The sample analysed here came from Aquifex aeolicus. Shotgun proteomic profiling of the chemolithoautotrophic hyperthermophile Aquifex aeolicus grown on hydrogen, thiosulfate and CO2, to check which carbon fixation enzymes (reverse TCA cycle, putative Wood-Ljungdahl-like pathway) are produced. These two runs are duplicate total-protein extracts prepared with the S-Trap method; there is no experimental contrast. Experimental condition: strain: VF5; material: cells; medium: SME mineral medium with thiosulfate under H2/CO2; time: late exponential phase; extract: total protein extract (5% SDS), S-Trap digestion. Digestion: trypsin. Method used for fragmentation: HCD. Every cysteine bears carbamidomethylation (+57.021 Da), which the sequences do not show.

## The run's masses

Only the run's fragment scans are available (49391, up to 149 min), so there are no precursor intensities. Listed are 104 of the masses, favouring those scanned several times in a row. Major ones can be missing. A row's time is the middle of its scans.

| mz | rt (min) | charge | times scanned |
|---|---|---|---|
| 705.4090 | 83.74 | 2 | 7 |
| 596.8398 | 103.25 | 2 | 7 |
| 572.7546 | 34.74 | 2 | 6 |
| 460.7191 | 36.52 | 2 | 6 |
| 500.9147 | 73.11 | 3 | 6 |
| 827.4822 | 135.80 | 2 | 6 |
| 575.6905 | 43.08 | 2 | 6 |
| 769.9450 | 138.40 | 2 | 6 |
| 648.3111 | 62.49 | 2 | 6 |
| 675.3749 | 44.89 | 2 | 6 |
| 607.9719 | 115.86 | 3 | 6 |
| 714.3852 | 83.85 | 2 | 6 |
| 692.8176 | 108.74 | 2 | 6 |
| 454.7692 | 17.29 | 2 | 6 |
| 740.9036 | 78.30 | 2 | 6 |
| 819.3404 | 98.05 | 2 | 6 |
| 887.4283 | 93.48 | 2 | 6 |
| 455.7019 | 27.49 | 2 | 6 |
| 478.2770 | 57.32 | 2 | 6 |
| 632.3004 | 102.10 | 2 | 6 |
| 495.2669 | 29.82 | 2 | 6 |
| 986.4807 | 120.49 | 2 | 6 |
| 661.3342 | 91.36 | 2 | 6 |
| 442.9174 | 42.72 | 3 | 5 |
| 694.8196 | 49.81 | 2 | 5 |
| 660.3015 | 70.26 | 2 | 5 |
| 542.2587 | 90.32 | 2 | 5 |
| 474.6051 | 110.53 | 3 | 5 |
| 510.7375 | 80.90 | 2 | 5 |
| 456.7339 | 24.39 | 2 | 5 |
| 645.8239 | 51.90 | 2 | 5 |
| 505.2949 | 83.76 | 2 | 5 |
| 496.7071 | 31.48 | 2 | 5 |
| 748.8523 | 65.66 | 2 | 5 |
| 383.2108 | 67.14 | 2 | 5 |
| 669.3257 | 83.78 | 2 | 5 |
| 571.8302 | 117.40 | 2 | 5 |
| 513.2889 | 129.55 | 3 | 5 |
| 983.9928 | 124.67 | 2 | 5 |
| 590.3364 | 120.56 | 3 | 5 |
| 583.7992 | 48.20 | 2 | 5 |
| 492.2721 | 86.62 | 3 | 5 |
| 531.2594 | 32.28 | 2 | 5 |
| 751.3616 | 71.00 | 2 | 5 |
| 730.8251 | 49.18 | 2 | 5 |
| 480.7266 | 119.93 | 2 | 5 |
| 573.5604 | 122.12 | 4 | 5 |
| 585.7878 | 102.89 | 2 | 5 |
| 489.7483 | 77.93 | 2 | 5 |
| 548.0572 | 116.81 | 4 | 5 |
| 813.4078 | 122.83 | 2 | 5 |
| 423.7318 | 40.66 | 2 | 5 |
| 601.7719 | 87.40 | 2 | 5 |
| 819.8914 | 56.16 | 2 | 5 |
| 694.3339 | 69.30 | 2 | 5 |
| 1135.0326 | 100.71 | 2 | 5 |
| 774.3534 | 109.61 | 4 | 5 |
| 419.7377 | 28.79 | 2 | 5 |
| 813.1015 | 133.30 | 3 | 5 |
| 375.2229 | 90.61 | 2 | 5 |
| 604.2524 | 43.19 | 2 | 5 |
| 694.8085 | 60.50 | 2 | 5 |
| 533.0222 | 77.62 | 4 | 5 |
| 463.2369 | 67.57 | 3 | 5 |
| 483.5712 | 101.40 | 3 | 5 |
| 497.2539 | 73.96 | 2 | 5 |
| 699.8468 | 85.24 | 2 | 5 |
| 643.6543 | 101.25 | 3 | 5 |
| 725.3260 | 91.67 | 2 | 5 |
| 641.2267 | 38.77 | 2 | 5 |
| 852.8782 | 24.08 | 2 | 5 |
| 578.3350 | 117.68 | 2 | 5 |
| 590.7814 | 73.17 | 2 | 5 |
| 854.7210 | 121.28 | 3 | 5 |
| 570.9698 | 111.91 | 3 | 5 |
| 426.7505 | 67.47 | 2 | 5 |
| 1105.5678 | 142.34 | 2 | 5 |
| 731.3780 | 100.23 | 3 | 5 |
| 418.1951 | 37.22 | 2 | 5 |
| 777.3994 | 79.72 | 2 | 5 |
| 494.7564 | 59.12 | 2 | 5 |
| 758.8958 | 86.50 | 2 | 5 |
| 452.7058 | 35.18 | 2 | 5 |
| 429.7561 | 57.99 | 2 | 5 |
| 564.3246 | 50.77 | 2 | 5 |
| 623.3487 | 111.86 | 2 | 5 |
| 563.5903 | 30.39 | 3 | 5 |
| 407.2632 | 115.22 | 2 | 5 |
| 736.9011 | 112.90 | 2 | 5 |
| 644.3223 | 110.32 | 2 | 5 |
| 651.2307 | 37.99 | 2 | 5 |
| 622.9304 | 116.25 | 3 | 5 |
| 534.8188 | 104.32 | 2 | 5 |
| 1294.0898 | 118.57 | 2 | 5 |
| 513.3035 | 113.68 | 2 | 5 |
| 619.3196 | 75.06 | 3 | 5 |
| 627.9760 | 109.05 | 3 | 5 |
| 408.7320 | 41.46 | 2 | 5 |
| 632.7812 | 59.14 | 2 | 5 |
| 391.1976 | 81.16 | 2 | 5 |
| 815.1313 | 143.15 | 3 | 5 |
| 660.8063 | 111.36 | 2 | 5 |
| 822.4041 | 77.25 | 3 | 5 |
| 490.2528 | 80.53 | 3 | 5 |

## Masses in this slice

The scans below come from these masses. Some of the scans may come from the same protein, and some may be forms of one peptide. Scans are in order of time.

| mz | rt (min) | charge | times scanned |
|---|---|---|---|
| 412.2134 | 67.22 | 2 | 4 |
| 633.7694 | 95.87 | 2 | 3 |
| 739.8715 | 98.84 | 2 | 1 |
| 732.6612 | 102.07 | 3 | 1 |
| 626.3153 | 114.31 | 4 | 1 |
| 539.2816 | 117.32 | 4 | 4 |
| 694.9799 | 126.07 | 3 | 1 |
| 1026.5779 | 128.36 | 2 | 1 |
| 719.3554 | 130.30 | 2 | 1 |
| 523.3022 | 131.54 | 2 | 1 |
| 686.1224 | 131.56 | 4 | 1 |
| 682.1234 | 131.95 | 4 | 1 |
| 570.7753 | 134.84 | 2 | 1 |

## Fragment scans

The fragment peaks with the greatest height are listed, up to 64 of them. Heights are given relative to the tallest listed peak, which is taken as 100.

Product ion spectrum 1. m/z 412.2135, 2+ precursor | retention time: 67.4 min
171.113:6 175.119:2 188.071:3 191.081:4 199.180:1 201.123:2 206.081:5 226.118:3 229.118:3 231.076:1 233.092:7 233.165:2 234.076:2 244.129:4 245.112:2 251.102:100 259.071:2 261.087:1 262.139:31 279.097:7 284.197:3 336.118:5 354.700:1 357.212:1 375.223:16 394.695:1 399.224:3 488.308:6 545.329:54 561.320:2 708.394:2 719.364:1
Best candidate: DYGLIDK (confident, 99%)
Fragment matches: [(251.102, "a(2)"), (545.329, "y(5)"), (262.139, "y(2)"), (375.223, "y(3)"), (279.097, "b(2)"), (488.308, "y(4)"), (171.113, "internal GL"), (336.118, "b(3)"), (244.129, "y(2)-H2O"), (399.224, "internal GLID"), (284.197, "internal GLI"), (229.118, "internal ID"), (708.394, "y(6)"), (201.123, "internal ID-CO"), (245.112, "y(2)-NH3"), (261.087, "b(2)-H2O"), (357.212, "y(3)-H2O"), (354.700, "y(6)++")]

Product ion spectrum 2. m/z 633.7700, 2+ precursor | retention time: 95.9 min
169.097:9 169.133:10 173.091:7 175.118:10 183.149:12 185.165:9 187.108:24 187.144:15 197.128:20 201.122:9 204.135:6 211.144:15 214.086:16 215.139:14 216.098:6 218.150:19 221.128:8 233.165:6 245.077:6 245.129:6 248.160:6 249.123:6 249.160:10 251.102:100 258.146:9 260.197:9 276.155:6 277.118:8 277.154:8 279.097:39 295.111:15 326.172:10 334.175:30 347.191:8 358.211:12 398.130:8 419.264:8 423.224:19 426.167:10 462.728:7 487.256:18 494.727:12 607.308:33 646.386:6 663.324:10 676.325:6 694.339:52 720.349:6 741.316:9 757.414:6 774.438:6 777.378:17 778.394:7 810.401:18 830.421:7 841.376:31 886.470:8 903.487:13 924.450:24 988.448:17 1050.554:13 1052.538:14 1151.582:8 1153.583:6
Best candidate: DYFM[+15.9949]SPYEAK (confident, 99%)
Fragment matches: [(251.102, "a(2)"), (694.339, "y(6)"), (279.097, "b(2)"), (607.308, "y(5)"), (841.376, "y(7)"), (924.450, "y(8)-CH4SO"), (218.150, "y(2)"), (988.448, "y(8)"), (777.378, "y(7)-CH4SO"), (494.727, "y(8)++"), (426.167, "b(3)"), (201.122, "y(2)-NH3"), (347.191, "y(3)"), (462.728, "y(8)-CH4SO++"), (676.325, "y(6)-H2O")]

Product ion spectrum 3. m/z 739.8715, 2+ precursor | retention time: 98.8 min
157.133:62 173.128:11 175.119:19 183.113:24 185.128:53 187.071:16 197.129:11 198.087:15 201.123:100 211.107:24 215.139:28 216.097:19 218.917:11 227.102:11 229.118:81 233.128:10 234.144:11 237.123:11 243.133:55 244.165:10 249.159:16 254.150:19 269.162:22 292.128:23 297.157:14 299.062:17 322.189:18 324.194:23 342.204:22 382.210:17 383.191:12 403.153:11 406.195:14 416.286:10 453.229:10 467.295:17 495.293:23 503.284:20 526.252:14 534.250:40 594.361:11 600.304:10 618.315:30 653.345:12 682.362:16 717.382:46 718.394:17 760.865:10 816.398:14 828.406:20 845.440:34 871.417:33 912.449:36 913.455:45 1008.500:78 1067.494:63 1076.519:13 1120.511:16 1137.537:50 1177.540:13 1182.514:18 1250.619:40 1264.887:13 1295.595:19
Best candidate: EVLEYQVDNLEK (confident, 99%)
Fragment matches: [(201.123, "a(2)"), (229.118, "b(2)"), (1008.500, "y(8)"), (1137.537, "y(9)"), (717.382, "y(6)"), (1250.619, "y(10)"), (845.440, "y(7)"), (618.315, "y(5)"), (211.107, "b(2)-H2O"), (324.194, "b(3)-H2O"), (342.204, "b(3)"), (503.284, "y(4)"), (828.406, "y(7)-NH3"), (1120.511, "y(9)-NH3"), (406.195, "internal LEY"), (600.304, "y(5)-H2O"), (453.229, "b(4)-H2O")]

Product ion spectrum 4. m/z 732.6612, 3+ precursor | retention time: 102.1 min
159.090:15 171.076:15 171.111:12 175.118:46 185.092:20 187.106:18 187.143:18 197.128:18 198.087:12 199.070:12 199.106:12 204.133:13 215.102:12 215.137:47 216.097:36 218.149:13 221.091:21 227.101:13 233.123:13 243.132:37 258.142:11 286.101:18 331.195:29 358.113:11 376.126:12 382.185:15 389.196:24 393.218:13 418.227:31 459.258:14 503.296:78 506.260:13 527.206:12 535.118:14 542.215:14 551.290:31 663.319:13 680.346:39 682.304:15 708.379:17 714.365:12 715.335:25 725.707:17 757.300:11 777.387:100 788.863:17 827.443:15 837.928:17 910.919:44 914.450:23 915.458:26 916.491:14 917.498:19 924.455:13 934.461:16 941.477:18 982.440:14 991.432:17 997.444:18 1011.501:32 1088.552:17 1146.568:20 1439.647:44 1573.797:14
Best candidate: TNCPFHPDDTPSFYVSPSK (confident, 99%)
Fragment matches: [(1439.647, "y(13)"), (910.919, "y(16)++"), (680.346, "y(6)"), (216.097, "b(2)"), (1011.501, "y(9)"), (418.227, "y(4)"), (331.195, "y(3)"), (915.458, "y(8) 13C"), (914.450, "y(8)"), (788.863, "y(14)++"), (382.185, "internal PFH"), (982.440, "y(17)-NH3++"), (542.215, "internal CPFH"), (663.319, "y(6)-NH3"), (506.260, "y(9)++"), (376.126, "b(3)"), (198.087, "b(2)-H2O"), (199.070, "b(2)-NH3"), (757.300, "b(6)"), (358.113, "b(3)-H2O")]

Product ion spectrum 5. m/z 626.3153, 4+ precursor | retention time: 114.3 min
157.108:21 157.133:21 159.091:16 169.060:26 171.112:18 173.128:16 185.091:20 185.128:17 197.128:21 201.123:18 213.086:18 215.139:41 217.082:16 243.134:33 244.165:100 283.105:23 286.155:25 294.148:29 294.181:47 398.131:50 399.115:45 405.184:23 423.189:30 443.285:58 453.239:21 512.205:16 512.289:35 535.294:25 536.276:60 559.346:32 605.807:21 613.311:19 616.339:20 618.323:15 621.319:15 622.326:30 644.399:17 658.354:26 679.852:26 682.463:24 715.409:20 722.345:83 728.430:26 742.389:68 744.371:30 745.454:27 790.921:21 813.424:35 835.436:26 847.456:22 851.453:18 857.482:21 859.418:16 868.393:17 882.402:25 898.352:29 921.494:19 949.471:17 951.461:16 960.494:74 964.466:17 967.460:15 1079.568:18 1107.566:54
Best candidate: not identified

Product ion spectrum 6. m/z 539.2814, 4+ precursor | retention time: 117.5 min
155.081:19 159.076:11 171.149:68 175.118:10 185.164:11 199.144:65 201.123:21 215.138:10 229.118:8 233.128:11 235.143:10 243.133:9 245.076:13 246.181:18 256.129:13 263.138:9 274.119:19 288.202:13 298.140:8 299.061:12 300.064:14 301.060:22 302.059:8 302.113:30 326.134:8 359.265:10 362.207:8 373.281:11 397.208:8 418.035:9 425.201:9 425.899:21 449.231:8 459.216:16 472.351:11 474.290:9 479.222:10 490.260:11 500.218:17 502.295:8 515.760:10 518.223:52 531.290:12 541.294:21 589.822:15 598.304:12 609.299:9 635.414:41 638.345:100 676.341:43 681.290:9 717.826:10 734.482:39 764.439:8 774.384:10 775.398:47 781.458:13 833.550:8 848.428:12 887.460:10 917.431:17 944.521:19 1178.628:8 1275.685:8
Best candidate: VVYPGTFDPPHYGHLDIVK (confident, 99%)
Fragment matches: [(638.345, "y(11)++"), (171.149, "a(2)"), (199.144, "b(2)"), (518.223, "internal PGTFD"), (541.294, "y(9)++"), (425.899, "y(11)+++"), (944.521, "y(8)"), (246.181, "y(2)"), (589.822, "y(10)++"), (256.129, "internal PGT"), (781.458, "y(7)"), (598.304, "y(16)+++"), (848.428, "y(15)++"), (359.265, "y(3)"), (474.290, "y(4)"), (1178.628, "y(10)"), (1275.685, "y(11)"), (362.207, "b(3)")]

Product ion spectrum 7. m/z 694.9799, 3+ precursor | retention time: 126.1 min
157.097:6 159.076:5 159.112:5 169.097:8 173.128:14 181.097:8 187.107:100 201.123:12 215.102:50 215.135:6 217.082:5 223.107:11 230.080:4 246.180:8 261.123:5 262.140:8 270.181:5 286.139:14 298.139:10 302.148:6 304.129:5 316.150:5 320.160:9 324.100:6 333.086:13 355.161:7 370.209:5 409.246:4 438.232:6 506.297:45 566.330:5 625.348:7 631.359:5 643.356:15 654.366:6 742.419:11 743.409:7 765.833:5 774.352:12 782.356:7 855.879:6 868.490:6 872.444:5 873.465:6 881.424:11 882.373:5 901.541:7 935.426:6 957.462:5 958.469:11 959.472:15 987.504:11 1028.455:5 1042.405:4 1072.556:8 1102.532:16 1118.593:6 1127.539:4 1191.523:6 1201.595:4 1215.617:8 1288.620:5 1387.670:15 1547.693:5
Best candidate: DVASYCGDLDNMVHPYVK (confident, 99%)
Fragment matches: [(187.107, "a(2)"), (215.102, "b(2)"), (506.297, "y(4)"), (1102.532, "y(9)"), (643.356, "y(5)"), (1387.670, "y(12)"), (286.139, "b(3)"), (333.086, "internal CGD"), (774.352, "y(13)++"), (742.419, "y(6)"), (987.504, "y(8)"), (246.180, "y(2)"), (1215.617, "y(10)"), (355.161, "b(4)-H2O"), (855.879, "y(14)++"), (873.465, "y(7)"), (324.100, "internal YC"), (1547.693, "y(13)"), (159.076, "internal AS"), (261.123, "internal PY"), (765.833, "y(13)-NH3++"), (409.246, "y(3)")]

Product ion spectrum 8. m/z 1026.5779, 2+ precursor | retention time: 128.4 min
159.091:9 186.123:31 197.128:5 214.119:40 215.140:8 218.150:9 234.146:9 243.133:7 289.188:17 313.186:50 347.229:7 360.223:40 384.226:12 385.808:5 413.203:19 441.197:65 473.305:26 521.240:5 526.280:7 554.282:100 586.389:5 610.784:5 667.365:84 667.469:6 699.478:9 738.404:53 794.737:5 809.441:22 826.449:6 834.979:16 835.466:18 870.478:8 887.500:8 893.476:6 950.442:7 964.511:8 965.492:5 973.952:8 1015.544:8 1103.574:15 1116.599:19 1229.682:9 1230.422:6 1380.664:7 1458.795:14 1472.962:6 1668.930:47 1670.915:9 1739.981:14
Best candidate: NVVAPLGTALTQNQANLLSK (confident, 99%)
Fragment matches: [(313.186, "b(3)"), (1668.930, "y(16)"), (214.119, "b(2)"), (186.123, "a(2)"), (1116.599, "y(10)"), (834.979, "y(16)++"), (1739.981, "y(17)"), (1458.795, "y(14)"), (384.226, "b(4)"), (1229.682, "y(11)"), (234.146, "y(2)"), (1015.544, "y(9)"), (870.478, "y(17)++"), (887.500, "y(8)"), (347.229, "y(3)"), (826.449, "y(16)-NH3++")]

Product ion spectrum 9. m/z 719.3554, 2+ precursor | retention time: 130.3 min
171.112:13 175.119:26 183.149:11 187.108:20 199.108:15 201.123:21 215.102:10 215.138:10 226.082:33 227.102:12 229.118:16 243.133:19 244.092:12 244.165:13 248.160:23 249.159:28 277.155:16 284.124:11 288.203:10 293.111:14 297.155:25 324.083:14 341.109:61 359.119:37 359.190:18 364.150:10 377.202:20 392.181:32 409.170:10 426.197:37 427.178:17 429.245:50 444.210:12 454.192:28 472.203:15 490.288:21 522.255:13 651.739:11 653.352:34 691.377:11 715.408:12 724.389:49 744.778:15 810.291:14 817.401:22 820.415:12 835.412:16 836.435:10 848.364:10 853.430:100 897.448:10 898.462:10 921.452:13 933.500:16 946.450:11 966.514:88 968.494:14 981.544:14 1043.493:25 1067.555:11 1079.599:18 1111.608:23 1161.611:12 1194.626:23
Best candidate: ENDLLEAYLETK (fairly confident, 90%)
Fragment matches: [(853.430, "y(7)"), (966.514, "y(8)"), (341.109, "b(3)-H2O"), (724.389, "y(6)"), (359.119, "b(3)"), (653.352, "y(5)"), (226.082, "b(2)-H2O"), (249.159, "internal YL-CO"), (454.192, "b(4)-H2O"), (1194.626, "y(10)"), (248.160, "y(2)"), (490.288, "y(4)"), (201.123, "internal DL-CO"), (377.202, "y(3)"), (243.133, "internal LE"), (359.190, "y(3)-H2O"), (1079.599, "y(9)"), (835.412, "y(7)-H2O"), (229.118, "internal DL"), (277.155, "internal YL"), (472.203, "b(4)"), (244.092, "b(2)"), (444.210, "a(4)"), (364.150, "internal EAY"), (215.138, "internal LE-CO")]

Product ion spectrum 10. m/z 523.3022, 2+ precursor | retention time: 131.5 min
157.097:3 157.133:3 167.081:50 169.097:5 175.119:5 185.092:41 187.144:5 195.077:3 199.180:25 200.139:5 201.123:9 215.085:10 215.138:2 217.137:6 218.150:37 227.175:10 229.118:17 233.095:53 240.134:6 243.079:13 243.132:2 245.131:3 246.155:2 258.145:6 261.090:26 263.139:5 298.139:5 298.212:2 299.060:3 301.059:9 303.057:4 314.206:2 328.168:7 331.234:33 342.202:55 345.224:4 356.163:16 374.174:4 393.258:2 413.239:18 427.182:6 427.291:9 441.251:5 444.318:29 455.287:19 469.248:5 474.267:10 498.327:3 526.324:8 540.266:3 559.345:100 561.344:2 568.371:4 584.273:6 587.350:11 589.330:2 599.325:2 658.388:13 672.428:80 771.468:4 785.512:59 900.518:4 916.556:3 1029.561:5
Best candidate: EMLIDILAK (confident, 99%)
Fragment matches: [(559.345, "y(5)"), (672.428, "y(6)"), (785.512, "y(7)"), (342.202, "internal LID"), (233.095, "a(2)"), (218.150, "y(2)"), (331.234, "y(3)"), (444.318, "y(4)"), (261.090, "b(2)"), (199.180, "internal LI-CO"), (455.287, "internal LIDI"), (413.239, "internal DILA"), (229.118, "internal ID"), (356.163, "b(3)-H2O"), (243.079, "b(2)-H2O"), (227.175, "internal LI"), (427.291, "y(4)-NH3"), (201.123, "y(2)-NH3"), (217.137, "internal ML-CO"), (584.273, "b(5)-H2O"), (469.248, "b(4)-H2O"), (200.139, "y(2)-H2O"), (374.174, "b(3)"), (916.556, "y(8)"), (245.131, "internal ML"), (298.212, "internal ILA"), (393.258, "y(7)++"), (314.206, "y(3)-NH3")]
Likely interfering peptide: GVTIPAEELAIEVAR, 3+, precursor 523.29. Ions: b(2) 157.097, y(1) 175.119, y(2) 246.155, b(3) 258.145, y(3) 345.224, y(4) 474.267, y(5) 587.350, y(6) 658.388, y(7) 771.468, y(8) 900.518, y(9) 1029.561

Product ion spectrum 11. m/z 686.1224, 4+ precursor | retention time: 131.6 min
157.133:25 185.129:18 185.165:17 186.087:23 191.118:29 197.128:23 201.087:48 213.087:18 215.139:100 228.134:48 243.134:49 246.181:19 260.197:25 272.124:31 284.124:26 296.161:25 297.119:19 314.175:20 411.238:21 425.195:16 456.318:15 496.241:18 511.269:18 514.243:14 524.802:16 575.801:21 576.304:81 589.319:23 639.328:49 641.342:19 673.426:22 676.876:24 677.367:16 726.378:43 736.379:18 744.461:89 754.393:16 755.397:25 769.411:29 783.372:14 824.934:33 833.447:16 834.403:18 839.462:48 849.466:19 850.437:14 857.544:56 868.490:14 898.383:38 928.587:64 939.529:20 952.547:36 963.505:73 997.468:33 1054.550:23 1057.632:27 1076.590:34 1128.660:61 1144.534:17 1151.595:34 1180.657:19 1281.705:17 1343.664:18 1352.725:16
Best candidate: IM[+15.9949]IHQPLGGIQGQATDIIIHAEEIK (confident, 99%)
Fragment matches: [(963.505, "b(9)"), (639.328, "b(5)"), (228.134, "internal LGG"), (839.462, "y(7)"), (726.378, "y(6)"), (952.547, "y(8)"), (1076.590, "b(10)"), (824.934, "y(15)-NH3++"), (769.411, "y(14)++"), (260.197, "y(2)"), (676.876, "y(12)++"), (589.319, "y(5)"), (197.128, "b(2)-CH4SO"), (1180.657, "y(10)"), (849.466, "b(7)"), (511.269, "b(4)"), (736.379, "b(6)"), (1281.705, "y(11)"), (833.447, "y(15)++"), (524.802, "y(9)-NH3++")]
Likely interfering peptide: EIAEAIANSLLVK, 2+, precursor 685.90. Ions: b(2) 243.134, y(2) 246.181, y(6) 673.426, y(7) 744.461, y(8) 857.544, y(9) 928.587, y(10) 1057.632, y(11) 1128.660

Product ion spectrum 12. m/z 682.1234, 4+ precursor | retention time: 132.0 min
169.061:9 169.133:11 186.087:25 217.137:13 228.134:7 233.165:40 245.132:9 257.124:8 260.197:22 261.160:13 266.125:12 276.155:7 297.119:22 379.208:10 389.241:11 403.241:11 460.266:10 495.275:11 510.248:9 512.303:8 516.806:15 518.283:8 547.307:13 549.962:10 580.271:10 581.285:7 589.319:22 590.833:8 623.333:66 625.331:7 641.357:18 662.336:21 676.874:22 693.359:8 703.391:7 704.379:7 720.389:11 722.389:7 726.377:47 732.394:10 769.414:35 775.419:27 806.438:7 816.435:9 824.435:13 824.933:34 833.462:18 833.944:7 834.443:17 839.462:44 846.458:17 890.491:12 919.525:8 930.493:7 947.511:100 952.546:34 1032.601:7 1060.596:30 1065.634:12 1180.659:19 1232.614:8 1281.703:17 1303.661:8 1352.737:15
Relative to scan 11, this peptide measures about 16.00 Da lighter. Recurring here: scan 11's y(5), y(6), y(7), y(8), y(10), y(11), y(12)++ and y(14)++. Moved by the same mass: scan 11's b(4) to 495.275, b(5) to 623.333, b(6) to 720.389, b(9) to 947.511, b(10) to 1060.596.
Best candidate: IMIHQPLGGIQGQATDIIIHAEEIK (confident, 99%)
Fragment matches: [(947.511, "b(9)"), (623.333, "b(5)"), (726.377, "y(6)"), (839.462, "y(7)"), (769.414, "y(14)++"), (824.933, "y(15)-NH3++"), (952.546, "y(8)"), (1060.596, "b(10)"), (186.087, "internal QG"), (589.319, "y(5)"), (676.874, "y(12)++"), (260.197, "y(2)"), (1180.659, "y(10)"), (641.357, "y(11)++"), (1281.703, "y(11)"), (1352.737, "y(12)"), (217.137, "a(2)"), (824.435, "y(15)-H2O++"), (1065.634, "y(9)"), (890.491, "b(8)"), (266.125, "internal HQ"), (495.275, "b(4)"), (720.389, "b(6)"), (389.241, "y(3)"), (379.208, "internal IHQ"), (732.394, "y(13)-NH3++"), (510.248, "internal MIHQ"), (245.132, "b(2)"), (590.833, "y(10)++"), (257.124, "internal GQA"), (518.283, "y(4)"), (930.493, "b(9)-NH3"), (228.134, "internal LGG"), (1032.601, "a(10)")]
Likely interfering peptide: FLGGTFVASGGTTALDSAIEK, 3+, precursor 681.35. Ions: b(2) 261.160, y(2) 276.155, y(5) 547.307, y(6) 662.336, b(7) 722.389, y(7) 775.419, y(8) 846.458

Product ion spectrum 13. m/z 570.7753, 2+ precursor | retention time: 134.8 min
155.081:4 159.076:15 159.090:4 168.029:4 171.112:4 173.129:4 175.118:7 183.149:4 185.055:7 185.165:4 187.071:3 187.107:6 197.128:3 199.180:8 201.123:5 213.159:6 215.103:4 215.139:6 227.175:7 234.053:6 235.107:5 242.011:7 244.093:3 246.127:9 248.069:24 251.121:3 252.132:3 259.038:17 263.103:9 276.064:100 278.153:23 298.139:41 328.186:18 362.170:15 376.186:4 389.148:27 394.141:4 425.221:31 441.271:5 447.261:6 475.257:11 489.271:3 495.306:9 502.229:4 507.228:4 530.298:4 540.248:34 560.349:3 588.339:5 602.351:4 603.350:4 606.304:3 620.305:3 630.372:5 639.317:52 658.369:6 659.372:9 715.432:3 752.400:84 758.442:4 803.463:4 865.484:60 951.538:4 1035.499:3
Best candidate: DCLLVDFMK (confident, 99%)
Fragment matches: [(276.064, "b(2)"), (752.400, "y(6)"), (865.484, "y(7)"), (639.317, "y(5)"), (540.248, "y(4)"), (425.221, "y(3)"), (389.148, "b(3)"), (248.069, "a(2)"), (278.153, "y(2)"), (328.186, "internal LVD"), (362.170, "internal VDF"), (475.257, "internal LVDF"), (263.103, "internal DF"), (199.180, "internal LL-CO"), (227.175, "internal LL"), (187.107, "internal VD-CO"), (213.159, "internal LV"), (235.107, "internal DF-CO"), (441.271, "internal LLVD"), (502.229, "b(4)"), (185.165, "internal LV-CO"), (215.103, "internal VD"), (394.141, "internal DFM")]

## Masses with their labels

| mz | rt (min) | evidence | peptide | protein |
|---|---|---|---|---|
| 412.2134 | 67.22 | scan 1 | DYGLIDK | clpP |
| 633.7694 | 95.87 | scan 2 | DYFM[+15.9949]SPYEAK | clpP |
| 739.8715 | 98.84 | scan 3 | EVLEYQVDNLEK | dnaG |
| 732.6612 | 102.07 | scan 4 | TNCPFHPDDTPSFYVSPSK | dnaG |
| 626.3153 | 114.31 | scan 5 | no label | - |
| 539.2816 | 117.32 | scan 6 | VVYPGTFDPPHYGHLDIVK | coaD |
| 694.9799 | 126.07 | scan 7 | DVASYCGDLDNMVHPYVK | coaD |
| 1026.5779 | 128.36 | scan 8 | NVVAPLGTALTQNQANLLSK | dnaG |
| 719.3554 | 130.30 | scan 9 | ENDLLEAYLETK | dnaG |
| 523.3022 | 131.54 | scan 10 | EMLIDILAK | clpP |
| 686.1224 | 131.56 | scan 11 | IM[+15.9949]IHQPLGGIQGQATDIIIHAEEIK | clpP |
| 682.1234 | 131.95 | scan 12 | IMIHQPLGGIQGQATDIIIHAEEIK | clpP |
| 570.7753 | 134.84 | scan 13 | DCLLVDFMK | coaD |

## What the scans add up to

- Scans 1, 2, 10, 11 and 12: 4 peptides of ATP-dependent Clp protease proteolytic subunit (clpP, O67357). These scans cover residues 127-151, 155-163 and 179-195 of its 201 residues.
- Scans 3, 4, 8 and 9: 4 peptides of DNA primase (dnaG, O67465). These scans cover residues 33-51, 158-169, 264-283 and 461-472 of its 498 residues.
- Scans 6, 7 and 13: 3 peptides of Phosphopantetheine adenylyltransferase (coaD, O66614). These scans cover residues 5-23, 71-79 and 133-150 of its 161 residues.